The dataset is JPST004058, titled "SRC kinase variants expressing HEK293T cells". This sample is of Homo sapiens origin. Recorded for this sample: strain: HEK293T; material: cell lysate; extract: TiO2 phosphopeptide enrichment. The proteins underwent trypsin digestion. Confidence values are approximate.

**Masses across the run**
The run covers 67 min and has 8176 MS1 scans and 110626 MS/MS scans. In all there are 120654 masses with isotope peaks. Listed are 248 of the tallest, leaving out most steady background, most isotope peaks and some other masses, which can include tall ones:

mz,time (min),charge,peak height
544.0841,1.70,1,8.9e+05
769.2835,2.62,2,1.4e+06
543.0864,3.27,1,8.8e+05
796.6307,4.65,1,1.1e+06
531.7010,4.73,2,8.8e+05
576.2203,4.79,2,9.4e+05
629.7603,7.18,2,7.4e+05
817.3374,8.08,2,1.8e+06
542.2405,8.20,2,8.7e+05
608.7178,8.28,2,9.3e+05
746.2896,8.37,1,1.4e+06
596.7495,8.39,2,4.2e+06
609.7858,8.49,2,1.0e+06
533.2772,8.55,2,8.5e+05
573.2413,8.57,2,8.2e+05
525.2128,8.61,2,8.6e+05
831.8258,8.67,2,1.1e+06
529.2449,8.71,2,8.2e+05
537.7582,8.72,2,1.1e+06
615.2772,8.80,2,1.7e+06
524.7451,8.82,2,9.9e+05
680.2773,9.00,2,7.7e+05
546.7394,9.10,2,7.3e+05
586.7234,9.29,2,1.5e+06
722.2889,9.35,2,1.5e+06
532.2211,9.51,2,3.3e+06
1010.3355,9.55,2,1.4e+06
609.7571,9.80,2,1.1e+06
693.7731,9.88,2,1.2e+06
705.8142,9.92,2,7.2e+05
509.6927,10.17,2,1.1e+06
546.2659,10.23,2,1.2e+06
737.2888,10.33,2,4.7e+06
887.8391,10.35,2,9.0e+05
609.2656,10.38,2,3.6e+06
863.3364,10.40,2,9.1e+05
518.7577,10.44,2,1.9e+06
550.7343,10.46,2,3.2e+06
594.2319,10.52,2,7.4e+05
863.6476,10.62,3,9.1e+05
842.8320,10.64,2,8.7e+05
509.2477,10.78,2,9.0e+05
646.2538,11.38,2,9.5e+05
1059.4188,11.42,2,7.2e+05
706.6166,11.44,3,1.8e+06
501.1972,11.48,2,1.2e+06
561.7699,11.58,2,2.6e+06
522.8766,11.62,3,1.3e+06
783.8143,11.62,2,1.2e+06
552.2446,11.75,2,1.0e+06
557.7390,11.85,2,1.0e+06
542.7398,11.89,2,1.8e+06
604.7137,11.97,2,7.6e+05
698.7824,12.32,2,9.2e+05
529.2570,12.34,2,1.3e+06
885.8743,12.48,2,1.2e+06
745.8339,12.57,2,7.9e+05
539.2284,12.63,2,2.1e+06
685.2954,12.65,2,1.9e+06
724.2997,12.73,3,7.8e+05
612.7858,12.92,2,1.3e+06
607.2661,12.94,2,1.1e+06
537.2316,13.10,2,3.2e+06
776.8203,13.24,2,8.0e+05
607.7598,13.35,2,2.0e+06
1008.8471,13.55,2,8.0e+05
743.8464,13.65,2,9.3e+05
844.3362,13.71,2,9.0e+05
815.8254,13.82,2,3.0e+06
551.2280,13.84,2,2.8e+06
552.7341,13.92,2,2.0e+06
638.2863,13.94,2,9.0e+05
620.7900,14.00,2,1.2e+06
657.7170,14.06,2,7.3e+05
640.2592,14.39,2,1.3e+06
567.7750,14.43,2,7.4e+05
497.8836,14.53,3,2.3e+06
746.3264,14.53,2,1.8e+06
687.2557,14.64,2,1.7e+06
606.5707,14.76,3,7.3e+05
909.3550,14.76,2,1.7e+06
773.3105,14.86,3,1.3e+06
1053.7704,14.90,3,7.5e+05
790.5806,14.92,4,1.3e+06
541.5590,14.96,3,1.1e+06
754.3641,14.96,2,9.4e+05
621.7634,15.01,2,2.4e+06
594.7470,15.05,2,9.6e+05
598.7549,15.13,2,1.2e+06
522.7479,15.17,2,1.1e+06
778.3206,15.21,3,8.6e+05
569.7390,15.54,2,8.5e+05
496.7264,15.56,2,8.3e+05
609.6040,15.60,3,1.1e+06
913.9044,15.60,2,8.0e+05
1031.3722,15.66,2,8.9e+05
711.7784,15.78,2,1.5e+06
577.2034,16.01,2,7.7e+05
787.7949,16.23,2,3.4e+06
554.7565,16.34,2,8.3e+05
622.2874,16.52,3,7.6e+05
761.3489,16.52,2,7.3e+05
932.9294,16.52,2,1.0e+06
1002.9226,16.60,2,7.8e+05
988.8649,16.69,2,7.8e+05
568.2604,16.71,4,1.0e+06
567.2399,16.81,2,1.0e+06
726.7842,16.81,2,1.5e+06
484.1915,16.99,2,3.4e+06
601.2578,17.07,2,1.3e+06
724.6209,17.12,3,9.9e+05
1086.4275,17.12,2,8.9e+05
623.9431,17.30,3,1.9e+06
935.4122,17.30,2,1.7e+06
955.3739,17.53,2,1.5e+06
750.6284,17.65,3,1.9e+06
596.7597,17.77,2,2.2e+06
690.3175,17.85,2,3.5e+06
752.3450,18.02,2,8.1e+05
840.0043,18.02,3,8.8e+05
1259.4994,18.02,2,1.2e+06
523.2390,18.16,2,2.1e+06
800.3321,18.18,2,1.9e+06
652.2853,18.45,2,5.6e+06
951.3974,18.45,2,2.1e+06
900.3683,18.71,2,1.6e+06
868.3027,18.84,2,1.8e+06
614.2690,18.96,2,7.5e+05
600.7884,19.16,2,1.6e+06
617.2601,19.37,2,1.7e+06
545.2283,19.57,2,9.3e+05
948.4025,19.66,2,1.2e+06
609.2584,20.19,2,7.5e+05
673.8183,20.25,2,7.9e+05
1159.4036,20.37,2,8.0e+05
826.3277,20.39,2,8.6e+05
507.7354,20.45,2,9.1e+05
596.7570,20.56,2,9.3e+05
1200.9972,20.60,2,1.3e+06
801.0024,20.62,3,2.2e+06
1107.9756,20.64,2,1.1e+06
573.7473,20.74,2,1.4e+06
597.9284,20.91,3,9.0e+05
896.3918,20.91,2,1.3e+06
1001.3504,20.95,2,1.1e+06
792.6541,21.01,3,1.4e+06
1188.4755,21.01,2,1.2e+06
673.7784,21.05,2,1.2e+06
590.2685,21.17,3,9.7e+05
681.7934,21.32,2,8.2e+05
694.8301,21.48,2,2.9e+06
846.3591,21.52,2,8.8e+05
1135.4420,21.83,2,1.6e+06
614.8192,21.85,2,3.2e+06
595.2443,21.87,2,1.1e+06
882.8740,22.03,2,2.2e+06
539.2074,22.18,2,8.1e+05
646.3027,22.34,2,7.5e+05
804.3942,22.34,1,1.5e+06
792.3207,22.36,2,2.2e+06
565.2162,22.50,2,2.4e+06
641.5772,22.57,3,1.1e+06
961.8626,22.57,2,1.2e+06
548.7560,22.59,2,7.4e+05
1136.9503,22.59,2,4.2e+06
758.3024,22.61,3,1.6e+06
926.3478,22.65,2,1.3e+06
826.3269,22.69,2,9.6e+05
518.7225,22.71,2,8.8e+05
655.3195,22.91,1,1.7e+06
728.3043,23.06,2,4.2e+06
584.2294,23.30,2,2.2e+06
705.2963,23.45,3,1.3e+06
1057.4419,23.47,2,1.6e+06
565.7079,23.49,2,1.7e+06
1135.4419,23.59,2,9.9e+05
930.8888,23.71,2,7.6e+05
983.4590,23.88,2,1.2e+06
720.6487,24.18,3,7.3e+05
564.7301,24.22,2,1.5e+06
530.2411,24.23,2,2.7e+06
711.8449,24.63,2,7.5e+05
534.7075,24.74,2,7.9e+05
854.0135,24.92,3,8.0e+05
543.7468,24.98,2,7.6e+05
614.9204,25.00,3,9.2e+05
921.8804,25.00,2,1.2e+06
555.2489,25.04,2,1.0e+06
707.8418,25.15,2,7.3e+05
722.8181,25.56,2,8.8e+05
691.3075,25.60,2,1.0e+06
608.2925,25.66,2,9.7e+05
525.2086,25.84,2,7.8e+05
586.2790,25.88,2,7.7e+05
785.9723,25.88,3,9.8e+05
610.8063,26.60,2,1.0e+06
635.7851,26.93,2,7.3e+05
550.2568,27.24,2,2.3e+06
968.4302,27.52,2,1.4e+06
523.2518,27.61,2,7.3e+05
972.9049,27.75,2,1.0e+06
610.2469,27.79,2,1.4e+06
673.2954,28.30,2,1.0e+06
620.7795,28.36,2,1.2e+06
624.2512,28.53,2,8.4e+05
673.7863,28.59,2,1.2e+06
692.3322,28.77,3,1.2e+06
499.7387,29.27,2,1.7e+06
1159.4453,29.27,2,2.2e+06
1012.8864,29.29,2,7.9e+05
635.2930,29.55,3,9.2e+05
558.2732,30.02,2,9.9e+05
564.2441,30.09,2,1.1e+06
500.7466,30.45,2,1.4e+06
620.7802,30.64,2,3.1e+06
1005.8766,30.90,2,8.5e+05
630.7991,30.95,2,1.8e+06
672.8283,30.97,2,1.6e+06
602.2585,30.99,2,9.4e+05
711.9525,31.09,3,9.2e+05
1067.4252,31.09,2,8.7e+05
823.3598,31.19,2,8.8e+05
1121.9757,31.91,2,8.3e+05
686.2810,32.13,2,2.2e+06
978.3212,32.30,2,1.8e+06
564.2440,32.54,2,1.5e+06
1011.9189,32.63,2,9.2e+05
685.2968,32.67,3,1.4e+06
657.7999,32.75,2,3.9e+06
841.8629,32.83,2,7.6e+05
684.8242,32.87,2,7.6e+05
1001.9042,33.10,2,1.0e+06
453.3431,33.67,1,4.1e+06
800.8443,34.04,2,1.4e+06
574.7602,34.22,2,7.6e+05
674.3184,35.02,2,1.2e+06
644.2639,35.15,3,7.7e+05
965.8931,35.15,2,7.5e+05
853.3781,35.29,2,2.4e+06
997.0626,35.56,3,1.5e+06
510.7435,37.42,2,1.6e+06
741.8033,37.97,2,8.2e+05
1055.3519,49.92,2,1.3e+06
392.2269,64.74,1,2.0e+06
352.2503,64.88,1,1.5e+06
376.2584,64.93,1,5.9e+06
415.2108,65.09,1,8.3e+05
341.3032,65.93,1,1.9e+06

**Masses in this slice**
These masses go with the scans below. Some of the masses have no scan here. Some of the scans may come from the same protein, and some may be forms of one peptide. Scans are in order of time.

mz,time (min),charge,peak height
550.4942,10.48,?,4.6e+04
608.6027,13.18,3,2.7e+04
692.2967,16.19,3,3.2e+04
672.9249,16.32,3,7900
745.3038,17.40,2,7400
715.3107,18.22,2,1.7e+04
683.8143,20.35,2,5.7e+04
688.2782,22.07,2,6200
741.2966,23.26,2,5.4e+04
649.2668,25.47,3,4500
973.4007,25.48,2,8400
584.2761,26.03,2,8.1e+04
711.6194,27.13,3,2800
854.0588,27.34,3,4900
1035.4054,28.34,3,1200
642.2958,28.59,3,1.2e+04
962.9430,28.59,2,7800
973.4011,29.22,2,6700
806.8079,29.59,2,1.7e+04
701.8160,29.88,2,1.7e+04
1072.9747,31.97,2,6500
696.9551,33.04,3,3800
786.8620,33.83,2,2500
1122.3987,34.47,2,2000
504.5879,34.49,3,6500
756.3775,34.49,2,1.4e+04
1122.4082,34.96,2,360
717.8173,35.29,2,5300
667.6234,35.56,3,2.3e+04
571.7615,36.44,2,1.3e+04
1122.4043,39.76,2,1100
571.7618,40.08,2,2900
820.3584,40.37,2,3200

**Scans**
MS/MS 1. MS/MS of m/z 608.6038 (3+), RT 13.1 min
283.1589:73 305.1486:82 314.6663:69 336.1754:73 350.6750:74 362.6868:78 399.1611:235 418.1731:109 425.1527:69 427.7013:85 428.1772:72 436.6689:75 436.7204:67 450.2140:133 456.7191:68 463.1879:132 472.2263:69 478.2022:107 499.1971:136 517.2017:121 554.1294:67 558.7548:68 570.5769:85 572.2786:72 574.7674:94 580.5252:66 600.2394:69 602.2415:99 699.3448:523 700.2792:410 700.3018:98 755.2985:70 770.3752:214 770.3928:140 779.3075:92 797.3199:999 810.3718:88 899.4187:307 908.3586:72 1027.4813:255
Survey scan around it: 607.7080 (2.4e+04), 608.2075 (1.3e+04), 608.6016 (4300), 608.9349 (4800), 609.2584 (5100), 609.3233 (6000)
Leading candidate: ADREVQAEQPSSSS(ph)PR
Conf.: tentative
Alternatives: ADREVQAEQPSSS(ph)SPR (doubtful); ADREVQAEQPSS(ph)SSPR (doubtful); ADREVQAEQPS(ph)SSSPR (doubtful)
The site of the modification is ambiguous.
Source protein: RNA-binding motif protein, X-linked 2 (RBMX2, Q9Y388)
Fragment annotation under the best match: y7++ = 399.16 | b8++ = 450.21 | y8++ = 463.19 | b6+ = 699.34 | y6+ = 700.28 | b7+ = 770.38 | y7-H2O+ = 779.31 | y7+ = 797.32 | y14-H2O++ = 810.37 | b8+ = 899.42 | y8-NH3+ = 908.36 | b9+ = 1027.48

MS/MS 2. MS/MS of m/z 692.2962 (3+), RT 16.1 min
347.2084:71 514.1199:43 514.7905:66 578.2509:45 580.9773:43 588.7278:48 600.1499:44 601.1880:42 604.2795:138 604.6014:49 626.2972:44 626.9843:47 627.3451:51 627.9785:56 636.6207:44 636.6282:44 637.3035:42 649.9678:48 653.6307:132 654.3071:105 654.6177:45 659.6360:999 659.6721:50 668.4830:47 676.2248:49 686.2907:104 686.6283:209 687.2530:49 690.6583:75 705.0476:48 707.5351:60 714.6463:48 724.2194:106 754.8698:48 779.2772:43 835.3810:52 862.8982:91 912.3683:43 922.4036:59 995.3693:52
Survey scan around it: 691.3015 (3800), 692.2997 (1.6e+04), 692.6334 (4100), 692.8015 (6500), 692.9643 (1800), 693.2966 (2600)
Leading candidate: S(ph)PSSESS(ph)PQHPTPPARPR
Conf.: doubtful
Alternatives: S(ph)PSSES(ph)SPQHPTPPARPR (doubtful); S(ph)PS(ph)SESSPQHPTPPARPR (doubtful); S(ph)PSS(ph)ESSPQHPTPPARPR (doubtful)
The site of the modification is ambiguous.
Source protein: Dual specificity mitogen-activated protein kinase kinase 7 (MAP2K7, O14733), if the peptide is right
Fragment annotation under the best match: y6++ = 347.21 | y9++ = 514.79 | y16+++ = 604.28 | y11++ = 627.35 | y17+++ = 636.63 | p-H3PO4+++ = 659.64 | p-H2O+++ = 686.29 | p-NH3+++ = 686.63 | b7-H3PO4+ = 724.22

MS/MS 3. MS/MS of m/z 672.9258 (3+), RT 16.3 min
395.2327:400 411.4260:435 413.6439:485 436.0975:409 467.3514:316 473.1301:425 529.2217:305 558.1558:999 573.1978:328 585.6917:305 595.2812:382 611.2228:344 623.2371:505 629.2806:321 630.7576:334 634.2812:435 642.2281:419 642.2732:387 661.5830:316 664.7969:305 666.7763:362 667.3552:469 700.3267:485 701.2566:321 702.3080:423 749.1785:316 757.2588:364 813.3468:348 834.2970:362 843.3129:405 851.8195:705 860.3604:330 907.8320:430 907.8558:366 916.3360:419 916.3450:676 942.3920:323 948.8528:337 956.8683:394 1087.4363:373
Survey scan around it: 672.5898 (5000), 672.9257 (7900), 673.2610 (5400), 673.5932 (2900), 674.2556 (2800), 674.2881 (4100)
Leading candidate: NAEY(ph)QANADEMAC(cam)QGHK
Conf.: fairly confident
Source protein: Tubulin monoglutamylase TTLL4 (TTLL4, Q14679)
Fragment annotation: y9-H2O++ = 529.22 | b4+ = 558.16 | y5+ = 629.28 | y11++ = 630.76 | y6+ = 700.33 | b6+ = 757.26 | y14-NH3++ = 843.31 | y14++ = 851.82 | y15-NH3++ = 907.83 | y15++ = 916.35 | y8-H2O+ = 942.39

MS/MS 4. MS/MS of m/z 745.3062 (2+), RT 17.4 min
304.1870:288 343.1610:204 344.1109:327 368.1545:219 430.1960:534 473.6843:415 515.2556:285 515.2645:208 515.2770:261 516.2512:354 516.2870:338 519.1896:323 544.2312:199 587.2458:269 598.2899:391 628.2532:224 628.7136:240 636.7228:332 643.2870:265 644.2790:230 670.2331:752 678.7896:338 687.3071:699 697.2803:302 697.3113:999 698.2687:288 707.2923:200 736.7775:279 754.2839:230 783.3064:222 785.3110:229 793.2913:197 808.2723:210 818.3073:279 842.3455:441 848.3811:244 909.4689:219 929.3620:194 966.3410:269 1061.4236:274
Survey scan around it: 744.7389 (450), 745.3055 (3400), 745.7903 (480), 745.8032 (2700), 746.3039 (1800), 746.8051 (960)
Leading candidate: SLDNNYST(ph)PNER
Conf.: leaning
Alternatives: SLDNNYS(ph)TPNER (doubtful)
The site of the modification is ambiguous.
Source protein: Catenin delta-1 (CTNND1, O60716)
Fragment annotation under the best match: y6-H3PO4++ = 343.16 | b4+ = 430.20 | y7++ = 473.68 | y4+ = 515.26 | b5+ = 544.23 | y5-H3PO4+ = 598.29 | y10-NH3++ = 636.72 | b6+ = 707.29 | p-NH3++ = 736.78 | y6+ = 783.31 | y7-H3PO4+ = 848.38

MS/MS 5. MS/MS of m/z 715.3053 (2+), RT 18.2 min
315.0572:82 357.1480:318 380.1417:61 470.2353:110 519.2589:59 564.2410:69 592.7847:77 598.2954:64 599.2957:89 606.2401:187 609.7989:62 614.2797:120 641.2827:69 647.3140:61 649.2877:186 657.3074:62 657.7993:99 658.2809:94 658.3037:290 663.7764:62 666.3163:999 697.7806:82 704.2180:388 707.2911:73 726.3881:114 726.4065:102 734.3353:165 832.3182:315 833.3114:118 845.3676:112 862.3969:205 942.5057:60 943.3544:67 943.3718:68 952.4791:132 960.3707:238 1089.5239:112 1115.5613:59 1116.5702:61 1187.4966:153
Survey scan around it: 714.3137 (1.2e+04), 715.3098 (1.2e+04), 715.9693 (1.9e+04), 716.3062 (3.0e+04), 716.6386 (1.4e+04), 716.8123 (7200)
Leading candidate: NQNIQKPEYS(ph)E
Conf.: confident
Source protein: Mitochondrial genome maintenance exonuclease 1 (MGME1, Q9BQP7)
Fragment annotation: y2+ = 315.06 | b3+ = 357.15 | y3-H3PO4+ = 380.14 | b4+ = 470.24 | b10-H3PO4++ = 592.78 | b5+ = 598.30 | y5-H3PO4+ = 606.24 | y10++ = 658.28 | p-H3PO4++ = 666.32 | y5+ = 704.22 | b6+ = 726.39 | y6-H3PO4+ = 734.34 | y6+ = 832.32 | y7-H3PO4+ = 862.40 | y7-NH3+ = 943.35 | b8+ = 952.48 | y7+ = 960.37 | y9-H3PO4+ = 1089.52 | b9+ = 1115.56 | b9+ isotope = 1116.57 | y9+ = 1187.50

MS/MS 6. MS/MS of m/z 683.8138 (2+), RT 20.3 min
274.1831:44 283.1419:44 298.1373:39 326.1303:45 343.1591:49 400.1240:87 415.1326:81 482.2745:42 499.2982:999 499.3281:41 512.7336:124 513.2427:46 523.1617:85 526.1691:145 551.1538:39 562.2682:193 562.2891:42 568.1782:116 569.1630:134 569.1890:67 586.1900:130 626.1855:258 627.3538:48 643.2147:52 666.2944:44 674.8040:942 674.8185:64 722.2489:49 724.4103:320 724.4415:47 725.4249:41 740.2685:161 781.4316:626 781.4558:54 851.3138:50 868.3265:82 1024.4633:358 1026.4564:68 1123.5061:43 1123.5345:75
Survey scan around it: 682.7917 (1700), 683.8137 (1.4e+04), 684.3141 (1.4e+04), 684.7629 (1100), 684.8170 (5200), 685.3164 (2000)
Leading candidate: QDVY(ph)GPQPQVR
Conf.: confident
Source protein: Catenin delta-1 (CTNND1, O60716)
Fragment annotation: y2+ = 274.18 | int. GPQ = 283.14 | b3-NH3+ = 326.13 | b3+ = 343.16 | int. VY(ph)G = 400.12 | y4-NH3+ = 482.27 | y4+ = 499.30 | y8++ = 512.73 | int. Y(ph)GPQ = 526.17 | y9++ = 562.27 | b4-H2O+ = 568.18 | b4-NH3+ = 569.16 | b4+ = 586.19 | b5-NH3+ = 626.19 | y5+ = 627.35 | b5+ = 643.21 | p-H2O++ = 674.80 | b6-H2O+ = 722.25 | y6+ = 724.41 | b6+ = 740.27 | y7+ = 781.43 | b7+ = 868.33 | y8+ = 1024.46 | y9+ = 1123.53

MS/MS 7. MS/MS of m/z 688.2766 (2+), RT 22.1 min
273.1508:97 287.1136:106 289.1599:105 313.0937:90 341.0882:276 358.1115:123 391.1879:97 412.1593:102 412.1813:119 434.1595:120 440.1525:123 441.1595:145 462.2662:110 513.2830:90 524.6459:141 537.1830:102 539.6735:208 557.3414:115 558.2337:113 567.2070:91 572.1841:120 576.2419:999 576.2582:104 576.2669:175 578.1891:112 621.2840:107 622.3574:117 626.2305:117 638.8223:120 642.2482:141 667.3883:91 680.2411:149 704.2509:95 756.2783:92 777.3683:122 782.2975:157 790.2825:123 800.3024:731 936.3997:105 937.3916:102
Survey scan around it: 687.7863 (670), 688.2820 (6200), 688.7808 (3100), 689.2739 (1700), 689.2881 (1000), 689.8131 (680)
Leading candidate: PY(ph)VC(cam)TVPGC(cam)DK
Conf.: tentative
Source protein: Zinc finger protein 143 (ZNF143, P52747), if the peptide is right
Fragment annotation: a2+ = 313.09 | b2+ = 341.09 | a3+ = 412.16 | b3+ = 440.15 | y5-H2O+ = 558.23 | y5+ = 576.24 | b6-H2O+ = 782.30 | b6+ = 800.30

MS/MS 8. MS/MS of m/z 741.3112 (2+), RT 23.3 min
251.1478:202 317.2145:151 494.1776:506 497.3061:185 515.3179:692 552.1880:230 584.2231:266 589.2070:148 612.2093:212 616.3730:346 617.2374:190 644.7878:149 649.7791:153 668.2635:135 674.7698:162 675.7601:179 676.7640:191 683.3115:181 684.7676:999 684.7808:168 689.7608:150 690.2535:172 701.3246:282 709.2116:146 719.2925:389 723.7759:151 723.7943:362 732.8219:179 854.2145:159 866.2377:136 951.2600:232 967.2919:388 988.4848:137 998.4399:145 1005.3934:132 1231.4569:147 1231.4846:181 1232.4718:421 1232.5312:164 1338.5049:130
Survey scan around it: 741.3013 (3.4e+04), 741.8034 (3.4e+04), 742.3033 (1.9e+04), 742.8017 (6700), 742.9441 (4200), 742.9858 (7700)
Leading candidate: LHY(ph)Y(ph)ETPTGIK
Conf.: confident
Source protein: Trafficking protein particle complex subunit 1 (TRAPPC1, Q9Y5R8)
Fragment annotation: b2+ = 251.15 | y3+ = 317.21 | b3+ = 494.18 | y5-H2O+ = 497.31 | y5+ = 515.32 | y6+ = 616.37 | b10++ = 668.26 | y10-H2O++ = 675.76 | y10++ = 684.77 | b5+ = 866.24 | b6+ = 967.29 | y9+ = 1231.46

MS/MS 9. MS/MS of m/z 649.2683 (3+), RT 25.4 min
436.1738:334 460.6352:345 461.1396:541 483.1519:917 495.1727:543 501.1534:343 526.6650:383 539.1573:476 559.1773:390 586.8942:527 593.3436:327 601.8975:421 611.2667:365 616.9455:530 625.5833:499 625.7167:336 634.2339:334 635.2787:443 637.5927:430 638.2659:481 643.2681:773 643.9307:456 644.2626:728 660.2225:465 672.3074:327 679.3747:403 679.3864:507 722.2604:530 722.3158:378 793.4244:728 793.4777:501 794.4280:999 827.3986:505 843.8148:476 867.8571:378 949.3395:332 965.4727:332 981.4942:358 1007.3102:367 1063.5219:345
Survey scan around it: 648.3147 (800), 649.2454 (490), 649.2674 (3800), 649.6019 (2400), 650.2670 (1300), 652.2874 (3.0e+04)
Leading candidate: VY(ph)HNQY(ph)STNSFALNK
Conf.: fairly confident
Source protein: Nucleosome-remodeling factor subunit BPTF (BPTF, Q12830)
Fragment annotation: b6++ = 483.15 | b7++ = 526.67 | p-H2O+++ = 643.27 | y6+ = 679.37 | b5+ = 722.26 | y7+ = 793.42 | y9+ = 981.49

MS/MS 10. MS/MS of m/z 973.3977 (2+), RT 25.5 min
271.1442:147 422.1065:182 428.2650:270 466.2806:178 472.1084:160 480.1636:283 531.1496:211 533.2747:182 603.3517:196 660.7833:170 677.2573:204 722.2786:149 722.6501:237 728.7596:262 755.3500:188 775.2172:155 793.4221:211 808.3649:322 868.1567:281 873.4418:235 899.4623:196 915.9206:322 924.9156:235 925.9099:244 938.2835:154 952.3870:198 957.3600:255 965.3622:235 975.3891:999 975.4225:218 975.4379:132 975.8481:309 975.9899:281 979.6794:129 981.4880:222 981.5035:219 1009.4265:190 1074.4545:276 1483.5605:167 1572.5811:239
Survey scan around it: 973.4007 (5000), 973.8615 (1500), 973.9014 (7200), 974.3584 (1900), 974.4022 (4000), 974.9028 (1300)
Leading candidate: VY(ph)HNQY(ph)STNSFALNK
Conf.: fairly confident
Source protein: Nucleosome-remodeling factor subunit BPTF (BPTF, Q12830)
Fragment annotation: b3+ = 480.16 | b5+ = 722.28 | y7+ = 793.42 | y9+ = 981.50 | b12+ = 1572.58

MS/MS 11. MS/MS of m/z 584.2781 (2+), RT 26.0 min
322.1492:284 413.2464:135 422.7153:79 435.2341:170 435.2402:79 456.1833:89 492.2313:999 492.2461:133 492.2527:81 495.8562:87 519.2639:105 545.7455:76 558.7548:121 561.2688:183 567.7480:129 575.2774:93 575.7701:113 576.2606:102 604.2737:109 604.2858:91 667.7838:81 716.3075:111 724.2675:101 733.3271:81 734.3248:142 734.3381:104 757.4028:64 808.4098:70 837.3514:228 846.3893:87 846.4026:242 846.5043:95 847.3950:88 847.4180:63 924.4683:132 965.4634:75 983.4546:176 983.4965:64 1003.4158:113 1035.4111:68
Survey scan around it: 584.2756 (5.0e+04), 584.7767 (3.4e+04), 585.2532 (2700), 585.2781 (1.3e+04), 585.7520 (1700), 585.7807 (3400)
Leading candidate: SPHIETY(ph)LK
Conf.: confident
Source protein: Nucleolar GTP-binding protein 2 (GNL2, Q13823)
Fragment annotation: b3+ = 322.15 | b4+ = 435.23 | y7++ = 492.23 | p-H2O++ = 575.28 | p-NH3++ = 575.77 | y4+ = 604.27 | y5+ = 733.33 | y6+ = 846.40 | y7-H2O+ = 965.46 | y7+ = 983.45 | b8-H2O+ = 1003.42

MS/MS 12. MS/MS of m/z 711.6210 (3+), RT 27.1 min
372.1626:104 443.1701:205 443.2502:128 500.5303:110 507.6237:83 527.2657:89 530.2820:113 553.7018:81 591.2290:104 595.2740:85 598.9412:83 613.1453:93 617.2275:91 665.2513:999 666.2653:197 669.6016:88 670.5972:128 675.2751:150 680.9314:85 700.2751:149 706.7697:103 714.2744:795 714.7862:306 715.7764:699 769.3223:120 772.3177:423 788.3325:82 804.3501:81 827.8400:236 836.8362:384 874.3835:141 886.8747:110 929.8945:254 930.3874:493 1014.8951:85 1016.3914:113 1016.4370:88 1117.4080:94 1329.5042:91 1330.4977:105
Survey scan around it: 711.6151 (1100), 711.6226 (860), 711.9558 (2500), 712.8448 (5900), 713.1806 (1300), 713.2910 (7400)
Leading candidate: NC(cam)SVELTPDY(ph)SMESHQR
Conf.: confident
Source protein: Small G protein signaling modulator 3 (SGSM3, Q96HU1)
Fragment annotation: b4-H2O+ = 443.17 | int. VELT = 443.25 | y4+ = 527.27 | y10++ = 665.25 | y11-H2O++ = 706.77 | y11++ = 715.78 | y12++ = 772.32 | b7+ = 804.35 | y13-H2O++ = 827.84 | y13++ = 836.84 | y7+ = 874.38 | y15++ = 929.89 | b9+ = 1016.44 | y8+ = 1117.41 | y10+ = 1329.50 | y10+ isotope = 1330.50

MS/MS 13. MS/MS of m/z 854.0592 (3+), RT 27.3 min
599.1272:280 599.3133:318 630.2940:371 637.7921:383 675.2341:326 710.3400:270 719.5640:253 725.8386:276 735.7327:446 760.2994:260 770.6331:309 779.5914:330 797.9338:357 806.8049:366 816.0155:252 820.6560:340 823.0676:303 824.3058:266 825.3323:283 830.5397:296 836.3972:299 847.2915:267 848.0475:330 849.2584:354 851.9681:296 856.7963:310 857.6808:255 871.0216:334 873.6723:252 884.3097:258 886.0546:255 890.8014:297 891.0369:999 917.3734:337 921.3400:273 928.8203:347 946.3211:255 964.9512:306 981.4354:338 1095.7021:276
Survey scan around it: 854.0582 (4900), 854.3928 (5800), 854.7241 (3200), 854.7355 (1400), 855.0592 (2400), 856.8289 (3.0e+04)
Leading candidate: DRDLVTEDTGVRNEAQEEIY(ph)K
Conf.: tentative
Source protein: Nucleolar GTP-binding protein 2 (GNL2, Q13823), if the peptide is right
Fragment annotation: b5+ = 599.31 | b15++ = 836.40 | p-H2O+++ = 848.05 | b17++ = 964.95 | y16++ = 981.44

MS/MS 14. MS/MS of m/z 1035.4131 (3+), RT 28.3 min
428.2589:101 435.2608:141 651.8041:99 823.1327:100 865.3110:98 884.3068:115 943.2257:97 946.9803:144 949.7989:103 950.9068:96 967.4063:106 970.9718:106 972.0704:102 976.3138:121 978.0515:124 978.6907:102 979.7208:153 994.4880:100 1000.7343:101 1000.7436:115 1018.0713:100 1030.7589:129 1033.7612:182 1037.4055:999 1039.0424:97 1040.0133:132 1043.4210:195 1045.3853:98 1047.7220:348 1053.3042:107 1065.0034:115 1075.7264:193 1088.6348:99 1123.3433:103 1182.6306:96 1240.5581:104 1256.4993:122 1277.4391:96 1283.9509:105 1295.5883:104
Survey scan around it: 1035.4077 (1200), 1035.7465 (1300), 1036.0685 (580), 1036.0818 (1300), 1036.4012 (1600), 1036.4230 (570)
Leading candidate: no confident match

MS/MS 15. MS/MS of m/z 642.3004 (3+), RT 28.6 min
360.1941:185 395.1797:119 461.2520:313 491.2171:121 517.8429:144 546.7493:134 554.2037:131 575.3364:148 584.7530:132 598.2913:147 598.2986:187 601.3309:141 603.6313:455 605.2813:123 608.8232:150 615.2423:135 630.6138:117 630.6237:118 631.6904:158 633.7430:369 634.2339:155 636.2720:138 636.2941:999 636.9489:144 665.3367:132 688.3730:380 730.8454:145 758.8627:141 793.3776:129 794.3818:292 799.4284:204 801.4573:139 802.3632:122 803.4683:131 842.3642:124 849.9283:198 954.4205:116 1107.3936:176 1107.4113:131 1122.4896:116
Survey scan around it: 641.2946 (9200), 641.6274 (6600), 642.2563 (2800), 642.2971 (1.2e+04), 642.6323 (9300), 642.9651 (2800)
Leading candidate: QIS(ph)DGEREELNLTANR
Conf.: fairly confident
Source protein: BAG family molecular chaperone regulator 2 (BAG2, O95816)
Fragment annotation: y3+ = 360.19 | y4+ = 461.25 | b9-NH3++ = 554.20 | p-H2O+++ = 636.29 | y6+ = 688.37 | y13++ = 758.86 | y14-H3PO4++ = 793.38 | y7+ = 801.46 | y14++ = 842.36 | y15-H3PO4++ = 849.93 | b9-NH3+ = 1107.39

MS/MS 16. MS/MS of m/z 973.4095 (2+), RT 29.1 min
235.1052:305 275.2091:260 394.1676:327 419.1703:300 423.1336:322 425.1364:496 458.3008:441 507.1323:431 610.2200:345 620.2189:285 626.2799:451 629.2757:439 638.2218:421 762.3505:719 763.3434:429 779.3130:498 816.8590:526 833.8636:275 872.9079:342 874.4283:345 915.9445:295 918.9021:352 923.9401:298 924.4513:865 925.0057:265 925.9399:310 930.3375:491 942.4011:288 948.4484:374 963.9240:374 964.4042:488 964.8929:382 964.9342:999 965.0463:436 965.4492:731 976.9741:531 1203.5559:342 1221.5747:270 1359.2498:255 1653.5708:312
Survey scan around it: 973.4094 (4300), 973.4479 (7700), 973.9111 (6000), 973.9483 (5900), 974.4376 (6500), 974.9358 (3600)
Leading candidate: DFC(cam)SQSC(cam)LSTY(ph)ELKK
Conf.: fairly confident
Source protein: Zinc finger MYM-type protein 4 (ZMYM4, Q5VZL5)
Fragment annotation: a2+ = 235.11 | y2+ = 275.21 | b3+ = 423.13 | b5-H2O+ = 620.22 | b5+ = 638.22 | y12++ = 762.35 | y7+ = 948.45 | p-H2O++ = 964.40 | p-NH3++ = 964.89 | y9-H2O+ = 1203.56 | y9+ = 1221.57 | b13-H2O+ = 1653.57

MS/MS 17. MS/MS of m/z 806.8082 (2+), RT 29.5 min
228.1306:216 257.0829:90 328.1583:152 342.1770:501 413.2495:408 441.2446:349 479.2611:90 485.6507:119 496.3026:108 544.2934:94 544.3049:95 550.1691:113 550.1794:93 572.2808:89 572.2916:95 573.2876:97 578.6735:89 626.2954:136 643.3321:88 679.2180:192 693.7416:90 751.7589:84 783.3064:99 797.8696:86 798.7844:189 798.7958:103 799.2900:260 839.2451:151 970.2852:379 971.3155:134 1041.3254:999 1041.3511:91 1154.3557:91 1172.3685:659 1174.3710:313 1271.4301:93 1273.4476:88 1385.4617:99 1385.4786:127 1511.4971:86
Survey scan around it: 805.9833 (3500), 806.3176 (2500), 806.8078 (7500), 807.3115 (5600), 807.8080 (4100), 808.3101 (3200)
Leading candidate: INNVMAMC(cam)EY(ph)C(cam)K
Conf.: confident
Source protein: Zinc finger MYM-type protein 4 (ZMYM4, Q5VZL5)
Fragment annotation: b2+ = 228.13 | int. NNV = 328.16 | b3+ = 342.18 | a4+ = 413.25 | b4+ = 441.24 | y6++ = 485.65 | a5+ = 544.29 | y3+ = 550.17 | b5+ = 572.28 | b6-NH3+ = 626.30 | b6+ = 643.33 | y4+ = 679.22 | y5+ = 839.25 | y6+ = 970.29 | y7+ = 1041.33 | y8-H2O+ = 1154.36 | y8+ = 1172.37 | y9+ = 1271.43 | y10+ = 1385.48

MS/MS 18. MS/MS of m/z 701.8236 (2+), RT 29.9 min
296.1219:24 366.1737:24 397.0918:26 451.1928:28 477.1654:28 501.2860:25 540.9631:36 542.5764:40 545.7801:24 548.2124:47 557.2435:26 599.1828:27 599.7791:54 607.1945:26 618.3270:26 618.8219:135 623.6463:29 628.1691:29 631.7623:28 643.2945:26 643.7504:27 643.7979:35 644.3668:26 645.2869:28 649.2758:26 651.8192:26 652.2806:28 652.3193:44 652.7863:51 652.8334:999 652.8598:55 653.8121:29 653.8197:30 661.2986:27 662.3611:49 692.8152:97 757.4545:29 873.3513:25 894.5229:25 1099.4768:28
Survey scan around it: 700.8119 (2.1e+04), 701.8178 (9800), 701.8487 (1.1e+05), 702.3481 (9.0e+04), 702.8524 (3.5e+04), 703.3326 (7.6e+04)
Leading candidate: S(ph)PEDHIGAVLER
Conf.: confident
Source protein: Nucleolar GTP-binding protein 2 (GNL2, Q13823)
Fragment annotation: b3-H3PO4+ = 296.12 | int. DHI = 366.17 | b5-H3PO4+ = 548.21 | y11++ = 618.33 | b5-H2O+ = 628.17 | y6+ = 644.37 | p-H3PO4++ = 652.83 | b6-H3PO4+ = 661.30 | p-H2O++ = 692.82 | y7+ = 757.45 | y8+ = 894.52 | b10+ = 1099.48

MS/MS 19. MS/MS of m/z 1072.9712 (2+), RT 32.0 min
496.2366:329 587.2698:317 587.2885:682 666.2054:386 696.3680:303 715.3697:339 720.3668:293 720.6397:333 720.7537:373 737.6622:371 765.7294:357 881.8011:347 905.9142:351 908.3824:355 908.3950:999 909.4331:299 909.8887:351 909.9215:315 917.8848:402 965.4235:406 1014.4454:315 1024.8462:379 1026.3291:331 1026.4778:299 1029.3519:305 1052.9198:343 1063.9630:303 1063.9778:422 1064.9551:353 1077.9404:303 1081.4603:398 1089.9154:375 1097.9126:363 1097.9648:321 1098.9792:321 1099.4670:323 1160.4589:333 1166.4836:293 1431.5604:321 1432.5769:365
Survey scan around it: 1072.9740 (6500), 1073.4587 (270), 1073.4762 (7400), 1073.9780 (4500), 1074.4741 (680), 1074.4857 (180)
Leading candidate: ESLPSTVSANS(ph)LYEPEGER
Conf.: doubtful
Alternatives: ESLPSTVSANSLY(ph)EPEGER (doubtful); ESLPSTVS(ph)ANSLYEPEGER (doubtful)
The site of the modification is ambiguous.
Source protein: Arf-GAP with coiled-coil, ANK repeat and PH domain-containing protein 2 (ACAP2, Q15057), if the peptide is right
Fragment annotation under the best match: b5-H2O+ = 496.24 | y5+ = 587.27 | b7-H2O+ = 696.37 | y16++ = 908.40 | p-H2O++ = 1063.96 | y12+ = 1431.56

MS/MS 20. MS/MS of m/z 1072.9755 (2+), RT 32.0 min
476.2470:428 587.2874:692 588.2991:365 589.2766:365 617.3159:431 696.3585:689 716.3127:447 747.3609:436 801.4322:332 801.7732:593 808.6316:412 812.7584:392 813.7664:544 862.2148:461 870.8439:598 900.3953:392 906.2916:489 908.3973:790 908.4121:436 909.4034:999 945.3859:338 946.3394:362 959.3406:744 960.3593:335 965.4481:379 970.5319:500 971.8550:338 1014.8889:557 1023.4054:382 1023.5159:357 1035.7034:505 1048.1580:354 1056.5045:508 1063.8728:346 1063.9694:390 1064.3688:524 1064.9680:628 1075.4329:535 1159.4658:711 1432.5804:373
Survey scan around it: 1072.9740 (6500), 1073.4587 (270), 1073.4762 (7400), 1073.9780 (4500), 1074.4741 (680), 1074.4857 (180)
Leading candidate: ESLPSTVSANSLY(ph)EPEGER
Conf.: fairly confident
Source protein: Arf-GAP with coiled-coil, ANK repeat and PH domain-containing protein 2 (ACAP2, Q15057)
Fragment annotation: y5+ = 587.29 | b7-H2O+ = 696.36 | y6+ = 716.31 | y16++ = 908.40 | y7+ = 959.34 | b11-NH3+ = 1056.50 | p-H2O++ = 1063.97 | y9+ = 1159.47

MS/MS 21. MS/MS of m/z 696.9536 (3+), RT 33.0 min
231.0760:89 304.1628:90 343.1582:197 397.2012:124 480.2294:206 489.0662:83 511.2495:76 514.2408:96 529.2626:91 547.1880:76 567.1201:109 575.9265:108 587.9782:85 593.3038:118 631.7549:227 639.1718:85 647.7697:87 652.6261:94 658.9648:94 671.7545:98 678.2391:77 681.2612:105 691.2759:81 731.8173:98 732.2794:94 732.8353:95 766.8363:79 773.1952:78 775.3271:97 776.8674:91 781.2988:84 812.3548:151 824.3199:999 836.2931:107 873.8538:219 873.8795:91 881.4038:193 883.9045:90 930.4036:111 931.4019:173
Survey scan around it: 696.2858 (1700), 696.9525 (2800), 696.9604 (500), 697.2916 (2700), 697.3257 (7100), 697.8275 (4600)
Leading candidate: DNLVSSIHT(ph)DDS(ph)LEVER
Conf.: leaning
Alternatives: DNLVSS(ph)IHTDDS(ph)LEVER (doubtful)
The site of the modification is ambiguous.
Source protein: Zinc finger MYM-type protein 4 (ZMYM4, Q5VZL5)
Fragment annotation under the best match: y2+ = 304.16 | b3+ = 343.16 | b5-H2O+ = 511.25 | b5+ = 529.26 | int. IHT(ph)D = 547.19 | y10-H3PO4++ = 631.75 | p-NH3+++ = 691.28 | y12-H3PO4++ = 731.82 | y13-H3PO4++ = 775.33 | y6+ = 812.35 | y13++ = 824.32 | y14++ = 873.85 | y15-H3PO4++ = 881.40 | y15++ = 930.40

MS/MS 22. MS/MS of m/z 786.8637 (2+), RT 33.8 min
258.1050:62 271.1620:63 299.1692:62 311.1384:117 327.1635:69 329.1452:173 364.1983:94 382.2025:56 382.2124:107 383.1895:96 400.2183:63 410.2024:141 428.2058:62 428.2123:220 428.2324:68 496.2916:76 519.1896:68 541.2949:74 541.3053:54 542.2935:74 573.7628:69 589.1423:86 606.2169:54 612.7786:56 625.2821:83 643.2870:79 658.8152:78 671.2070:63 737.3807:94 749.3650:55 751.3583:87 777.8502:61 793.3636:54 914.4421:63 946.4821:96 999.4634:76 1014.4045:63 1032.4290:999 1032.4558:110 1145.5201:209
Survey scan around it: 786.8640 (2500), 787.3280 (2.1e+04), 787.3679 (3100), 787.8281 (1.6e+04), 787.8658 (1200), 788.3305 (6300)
Leading candidate: EQAVIPLTDSEY(ph)K
Conf.: confident
Source protein: OTU domain-containing protein 7B (OTUD7B, Q6GQQ9)
Fragment annotation: b2+ = 258.11 | int. QAV = 299.17 | b3-H2O+ = 311.14 | b3+ = 329.15 | a4+ = 400.22 | b4-H2O+ = 410.20 | b4+ = 428.21 | y3+ = 519.19 | b5+ = 541.29 | y4+ = 606.22 | p-H2O++ = 777.85 | y8-H2O+ = 1014.40 | y8+ = 1032.43 | y9+ = 1145.52

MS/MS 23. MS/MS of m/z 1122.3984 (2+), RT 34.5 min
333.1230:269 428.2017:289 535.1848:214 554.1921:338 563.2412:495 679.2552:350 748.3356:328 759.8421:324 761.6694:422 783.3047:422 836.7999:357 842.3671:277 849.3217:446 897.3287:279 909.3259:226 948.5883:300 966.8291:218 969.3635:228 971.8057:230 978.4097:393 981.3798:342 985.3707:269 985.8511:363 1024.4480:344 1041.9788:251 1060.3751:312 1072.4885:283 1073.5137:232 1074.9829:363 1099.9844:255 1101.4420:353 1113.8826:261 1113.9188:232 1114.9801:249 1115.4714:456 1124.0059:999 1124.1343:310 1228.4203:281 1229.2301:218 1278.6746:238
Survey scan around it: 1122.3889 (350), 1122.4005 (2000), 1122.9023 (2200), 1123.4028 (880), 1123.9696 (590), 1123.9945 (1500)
Leading candidate: SMGYDDLDYGMM(ox)SDY(ph)GTAR
Conf.: doubtful
Alternatives: SMGYDDLDYGM(ox)MSDY(ph)GTAR (doubtful); SMGYDDLDYGMM(ox)SDYGT(ph)AR (doubtful); SMGYDDLDYGMM(ox)S(ph)DYGTAR (doubtful)
The site of the modification is ambiguous.
Source protein: Catenin delta-1 (CTNND1, O60716), if the peptide is right
Fragment annotation under the best match: b5+ = 554.19 | y14-H2O++ = 836.80 | y7+ = 849.32 | b8+ = 897.33 | b9+ = 1060.38 | p-NH3++ = 1113.88

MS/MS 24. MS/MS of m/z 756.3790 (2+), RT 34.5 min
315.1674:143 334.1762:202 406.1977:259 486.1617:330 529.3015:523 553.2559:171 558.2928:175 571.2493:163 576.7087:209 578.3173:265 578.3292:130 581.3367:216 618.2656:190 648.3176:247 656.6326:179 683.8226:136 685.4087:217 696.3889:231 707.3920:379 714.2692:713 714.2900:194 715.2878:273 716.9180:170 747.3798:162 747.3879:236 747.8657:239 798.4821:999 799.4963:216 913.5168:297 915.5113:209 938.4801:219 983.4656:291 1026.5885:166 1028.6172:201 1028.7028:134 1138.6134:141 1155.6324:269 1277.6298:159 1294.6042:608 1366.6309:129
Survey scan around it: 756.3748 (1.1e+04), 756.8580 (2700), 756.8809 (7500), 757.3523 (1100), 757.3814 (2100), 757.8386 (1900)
Leading candidate: IY(ph)ELDLRPVDAK
Conf.: confident
Source protein: Rho GTPase-activating protein 5 (ARHGAP5, Q13017)
Fragment annotation: y3-H2O+ = 315.17 | b3+ = 486.16 | y5+ = 529.30 | y10++ = 578.32 | y6+ = 685.41 | p-H3PO4++ = 707.39 | b5+ = 714.27 | p-H2O++ = 747.38 | p-NH3++ = 747.87 | y7+ = 798.48 | y8+ = 913.52 | b7+ = 983.47 | y9+ = 1026.59 | y10-NH3+ = 1138.61 | y10+ = 1155.63 | b10+ = 1294.60

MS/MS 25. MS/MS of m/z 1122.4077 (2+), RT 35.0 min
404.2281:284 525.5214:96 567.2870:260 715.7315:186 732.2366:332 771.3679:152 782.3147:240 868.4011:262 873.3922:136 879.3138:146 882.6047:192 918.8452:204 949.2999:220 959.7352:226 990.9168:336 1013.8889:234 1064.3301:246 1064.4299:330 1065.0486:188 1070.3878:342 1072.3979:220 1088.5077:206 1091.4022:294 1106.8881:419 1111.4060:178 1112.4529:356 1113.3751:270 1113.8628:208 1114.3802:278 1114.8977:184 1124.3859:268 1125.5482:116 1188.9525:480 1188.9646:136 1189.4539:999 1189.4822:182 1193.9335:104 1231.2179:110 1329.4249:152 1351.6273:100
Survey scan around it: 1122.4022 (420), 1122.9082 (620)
Leading candidate: SMGYDDLDYGM(ox)MS(ph)DYGTAR
Conf.: tentative
Alternatives: SMGYDDLDY(ph)GM(ox)MSDYGTAR (doubtful); SMGYDDLDY(ph)GMM(ox)SDYGTAR (doubtful)
The site of the modification is ambiguous.
Source protein: Catenin delta-1 (CTNND1, O60716), if the peptide is right
Fragment annotation under the best match: y4+ = 404.23 | y5+ = 567.29 | b7+ = 782.31 | b8-H2O+ = 879.31 | y18-NH3++ = 1070.39 | p-H2O++ = 1113.38

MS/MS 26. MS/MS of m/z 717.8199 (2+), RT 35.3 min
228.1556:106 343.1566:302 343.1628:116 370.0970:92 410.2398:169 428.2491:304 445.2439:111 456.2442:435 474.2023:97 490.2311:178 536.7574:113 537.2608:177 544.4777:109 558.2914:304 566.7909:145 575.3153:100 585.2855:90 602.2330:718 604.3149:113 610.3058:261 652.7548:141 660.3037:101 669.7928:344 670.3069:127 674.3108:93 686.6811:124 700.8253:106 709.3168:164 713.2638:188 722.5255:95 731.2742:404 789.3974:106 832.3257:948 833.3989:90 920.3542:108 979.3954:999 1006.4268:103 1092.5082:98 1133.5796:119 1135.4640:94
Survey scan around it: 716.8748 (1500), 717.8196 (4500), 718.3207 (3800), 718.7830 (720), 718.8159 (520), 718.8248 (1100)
Leading candidate: IDNIFTEPY(ph)SR
Conf.: confident
Source protein: Zinc finger MYM-type protein 4 (ZMYM4, Q5VZL5)
Fragment annotation: b3+ = 343.16 | a4+ = 428.25 | b4+ = 456.24 | int. DNIF = 490.23 | y4+ = 602.23 | y10-NH3++ = 652.75 | p-NH3++ = 709.32 | y5-H2O+ = 713.26 | y5+ = 731.27 | y6+ = 832.33 | b7+ = 833.40 | y7+ = 979.40

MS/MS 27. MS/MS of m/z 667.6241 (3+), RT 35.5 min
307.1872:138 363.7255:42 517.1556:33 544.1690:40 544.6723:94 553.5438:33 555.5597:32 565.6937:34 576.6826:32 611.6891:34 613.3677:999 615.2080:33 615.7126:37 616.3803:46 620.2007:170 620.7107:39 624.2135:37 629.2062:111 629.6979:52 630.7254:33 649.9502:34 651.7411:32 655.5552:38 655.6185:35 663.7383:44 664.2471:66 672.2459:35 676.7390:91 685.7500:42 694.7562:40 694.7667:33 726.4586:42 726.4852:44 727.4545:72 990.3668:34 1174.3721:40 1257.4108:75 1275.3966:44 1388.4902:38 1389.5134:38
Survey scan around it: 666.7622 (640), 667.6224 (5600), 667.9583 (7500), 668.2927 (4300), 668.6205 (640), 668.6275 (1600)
Leading candidate: SQSSHSY(ph)DDSTLPLIDR
Conf.: leaning
Source protein: Catenin delta-1 (CTNND1, O60716), if the peptide is right
Fragment annotation: y5++ = 307.19 | y6++ = 363.73 | b9++ = 544.17 | y5+ = 613.37 | b11-H2O++ = 629.21 | b11-NH3++ = 629.70 | b12-H2O++ = 685.75 | b12++ = 694.76 | y6+ = 726.46 | b10+ = 1174.37 | b11-H2O+ = 1257.41 | b11+ = 1275.40 | b12+ = 1388.49

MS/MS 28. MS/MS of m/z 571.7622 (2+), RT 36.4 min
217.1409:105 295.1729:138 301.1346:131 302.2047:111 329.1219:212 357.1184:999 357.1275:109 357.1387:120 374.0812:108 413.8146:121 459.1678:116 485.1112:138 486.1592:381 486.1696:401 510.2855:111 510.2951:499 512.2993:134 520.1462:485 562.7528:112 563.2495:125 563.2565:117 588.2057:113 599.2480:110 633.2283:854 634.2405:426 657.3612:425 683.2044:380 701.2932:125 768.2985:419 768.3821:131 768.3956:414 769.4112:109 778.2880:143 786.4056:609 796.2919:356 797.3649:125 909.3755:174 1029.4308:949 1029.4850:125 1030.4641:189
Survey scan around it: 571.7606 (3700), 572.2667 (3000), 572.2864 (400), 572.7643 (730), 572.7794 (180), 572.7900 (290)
Leading candidate: LY(ph)EFYLSK
Conf.: confident
Source protein: Zinc finger MYM-type protein 4 (ZMYM4, Q5VZL5)
Fragment annotation: a2+ = 329.12 | b2+ = 357.12 | b3+ = 486.16 | y4+ = 510.30 | int. Y(ph)EF = 520.15 | p-H2O++ = 562.75 | p-NH3++ = 563.25 | p-H2O++ isotope = 563.26 | b4+ = 633.23 | y5+ = 657.36 | int. Y(ph)EFY = 683.20 | a5+ = 768.30 | y6-H2O+ = 768.40 | b5-H2O+ = 778.29 | y6+ = 786.41 | b5+ = 796.29 | b6+ = 909.38 | y7+ = 1029.43

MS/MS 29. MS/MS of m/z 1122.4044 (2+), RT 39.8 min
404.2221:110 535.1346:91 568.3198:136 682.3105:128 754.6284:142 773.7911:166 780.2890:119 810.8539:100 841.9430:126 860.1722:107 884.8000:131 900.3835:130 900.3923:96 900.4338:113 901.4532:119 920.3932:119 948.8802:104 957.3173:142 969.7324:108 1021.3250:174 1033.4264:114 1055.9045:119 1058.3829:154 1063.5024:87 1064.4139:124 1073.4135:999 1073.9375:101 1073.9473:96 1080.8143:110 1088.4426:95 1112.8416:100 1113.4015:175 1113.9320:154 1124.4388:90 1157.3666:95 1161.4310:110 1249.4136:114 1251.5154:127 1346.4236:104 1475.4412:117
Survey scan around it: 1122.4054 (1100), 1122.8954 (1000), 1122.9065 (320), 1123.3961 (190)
Leading candidate: S(ph)M(ox)GYDDLDYGMMSDYGTAR
Conf.: leaning
Alternatives: SM(ox)GY(ph)DDLDYGMMSDYGTAR (doubtful)
The site of the modification is ambiguous.
Source protein: Catenin delta-1 (CTNND1, O60716)
Fragment annotation under the best match: y4+ = 404.22 | b4+ = 535.13 | y6+ = 682.31 | b7-H3PO4+ = 780.29 | y8+ = 900.39 | b9-H3PO4+ = 1058.38 | p-H3PO4++ = 1073.41 | y10+ = 1088.44 | p-H2O++ = 1113.40 | y11+ = 1251.52 | b12+ = 1475.44

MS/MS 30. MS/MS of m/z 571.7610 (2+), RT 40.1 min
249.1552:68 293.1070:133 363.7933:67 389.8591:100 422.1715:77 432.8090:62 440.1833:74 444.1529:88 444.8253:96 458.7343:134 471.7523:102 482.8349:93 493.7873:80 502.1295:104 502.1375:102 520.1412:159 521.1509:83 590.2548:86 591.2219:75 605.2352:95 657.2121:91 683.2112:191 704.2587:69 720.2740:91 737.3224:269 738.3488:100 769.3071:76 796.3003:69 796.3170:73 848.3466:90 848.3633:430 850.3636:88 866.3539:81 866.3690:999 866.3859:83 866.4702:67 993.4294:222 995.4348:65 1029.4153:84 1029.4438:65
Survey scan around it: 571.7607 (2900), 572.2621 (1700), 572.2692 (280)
Leading candidate: LYEFY(ph)LSK
Conf.: confident
Source protein: Zinc finger MYM-type protein 4 (ZMYM4, Q5VZL5)
Fragment annotation: a2+ = 249.16 | int. YEF-H2O = 422.17 | int. YEF = 440.18 | int. Y(ph)LS = 444.15 | y4+ = 590.25 | int. FY(ph)LS = 591.22 | int. YEFY(ph) = 683.21 | y5+ = 737.32 | b5+ = 796.30 | y6-H2O+ = 848.36 | y6+ = 866.37 | y7+ = 1029.44

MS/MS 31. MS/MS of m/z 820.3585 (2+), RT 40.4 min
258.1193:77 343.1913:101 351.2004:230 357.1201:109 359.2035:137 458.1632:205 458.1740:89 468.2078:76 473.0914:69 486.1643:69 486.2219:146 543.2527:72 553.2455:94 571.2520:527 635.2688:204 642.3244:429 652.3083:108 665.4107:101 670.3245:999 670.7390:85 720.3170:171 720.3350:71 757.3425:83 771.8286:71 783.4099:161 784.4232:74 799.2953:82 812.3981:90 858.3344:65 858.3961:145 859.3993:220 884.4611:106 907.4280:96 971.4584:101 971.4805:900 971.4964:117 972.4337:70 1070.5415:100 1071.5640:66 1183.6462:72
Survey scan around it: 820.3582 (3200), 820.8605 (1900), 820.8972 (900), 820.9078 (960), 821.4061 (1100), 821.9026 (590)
Leading candidate: AEGLDC(cam)SY(ph)TVLFGK
Conf.: tentative
Alternatives: AEGLDC(cam)SYT(ph)VLFGK (doubtful); AEGLDC(cam)S(ph)YTVLFGK (doubtful)
The site of the modification is ambiguous.
Source protein: DNA oxidative demethylase ALKBH2 (ALKBH2, Q6NS38)
Fragment annotation under the best match: y3+ = 351.20 | b5-H2O+ = 468.21 | b5+ = 486.22 | y10++ = 635.27 | y12++ = 720.32 | y7+ = 907.43

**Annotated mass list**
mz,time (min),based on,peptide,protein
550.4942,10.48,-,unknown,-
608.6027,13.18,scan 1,ADREVQAEQPSSSS(ph)PR (site uncertain),RBMX2
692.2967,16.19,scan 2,S(ph)PSSESS(ph)PQHPTPPARPR (only a guess),"MAP2K7, if the peptide is right"
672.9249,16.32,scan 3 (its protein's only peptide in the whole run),NAEY(ph)QANADEMAC(cam)QGHK,TTLL4 (rests on one peptide)
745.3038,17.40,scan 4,SLDNNYST(ph)PNER (site uncertain),CTNND1
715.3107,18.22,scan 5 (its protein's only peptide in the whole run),NQNIQKPEYS(ph)E,MGME1 (rests on one peptide)
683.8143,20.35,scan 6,QDVY(ph)GPQPQVR,CTNND1
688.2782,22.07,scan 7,PY(ph)VC(cam)TVPGC(cam)DK (uncertain),"ZNF143, if the peptide is right"
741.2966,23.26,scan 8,LHY(ph)Y(ph)ETPTGIK,TRAPPC1
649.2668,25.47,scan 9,VY(ph)HNQY(ph)STNSFALNK,BPTF
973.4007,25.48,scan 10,VY(ph)HNQY(ph)STNSFALNK,BPTF
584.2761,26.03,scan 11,SPHIETY(ph)LK,GNL2
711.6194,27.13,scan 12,NC(cam)SVELTPDY(ph)SMESHQR,SGSM3
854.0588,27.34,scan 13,DRDLVTEDTGVRNEAQEEIY(ph)K (uncertain),"GNL2, if the peptide is right"
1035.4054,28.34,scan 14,unknown,-
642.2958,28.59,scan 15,QIS(ph)DGEREELNLTANR,BAG2
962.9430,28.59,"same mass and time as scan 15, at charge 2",QIS(ph)DGEREELNLTANR,BAG2
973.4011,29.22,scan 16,DFC(cam)SQSC(cam)LSTY(ph)ELKK,ZMYM4
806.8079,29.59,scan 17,INNVMAMC(cam)EY(ph)C(cam)K,ZMYM4
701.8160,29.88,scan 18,S(ph)PEDHIGAVLER,GNL2
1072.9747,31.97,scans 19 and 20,ESLPSTVSANSLY(ph)EPEGER,ACAP2
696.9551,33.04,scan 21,DNLVSSIHT(ph)DDS(ph)LEVER (site uncertain),ZMYM4
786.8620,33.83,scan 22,EQAVIPLTDSEY(ph)K,OTUD7B
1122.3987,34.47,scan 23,SMGYDDLDYGMM(ox)SDY(ph)GTAR (only a guess),"CTNND1, if the peptide is right"
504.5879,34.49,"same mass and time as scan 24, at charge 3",IY(ph)ELDLRPVDAK,ARHGAP5
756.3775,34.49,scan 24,IY(ph)ELDLRPVDAK,ARHGAP5
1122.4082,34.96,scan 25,SMGYDDLDYGM(ox)MS(ph)DYGTAR (only a guess),"CTNND1, if the peptide is right"
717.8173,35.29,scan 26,IDNIFTEPY(ph)SR,ZMYM4
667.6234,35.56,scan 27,SQSSHSY(ph)DDSTLPLIDR (uncertain),"CTNND1, if the peptide is right"
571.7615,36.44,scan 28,LY(ph)EFYLSK,ZMYM4
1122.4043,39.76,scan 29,S(ph)M(ox)GYDDLDYGMMSDYGTAR (site uncertain),CTNND1
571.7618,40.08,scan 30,LYEFY(ph)LSK,ZMYM4
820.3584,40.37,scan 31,AEGLDC(cam)SY(ph)TVLFGK (site uncertain),ALKBH2

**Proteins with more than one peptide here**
- Scans 4, 6 and 29: 3 peptides of Catenin delta-1 (CTNND1, O60716). These scans cover residues 254-264, 288-306 and 899-910 of its 968 residues. Scans 23, 25 and 27 may belong here too.
- Scans 11 and 18: 2 peptides of Nucleolar GTP-binding protein 2 (GNL2, Q13823). These scans cover residues 234-242 and 389-400 of its 731 residues. Scan 13 may belong here too.
- Scans 16, 17, 21, 26, 28 and 30: 5 peptides of Zinc finger MYM-type protein 4 (ZMYM4, Q5VZL5). These scans cover residues 99-115, 415-429, 722-733, 1324-1334 and 1472-1479 of its 1548 residues.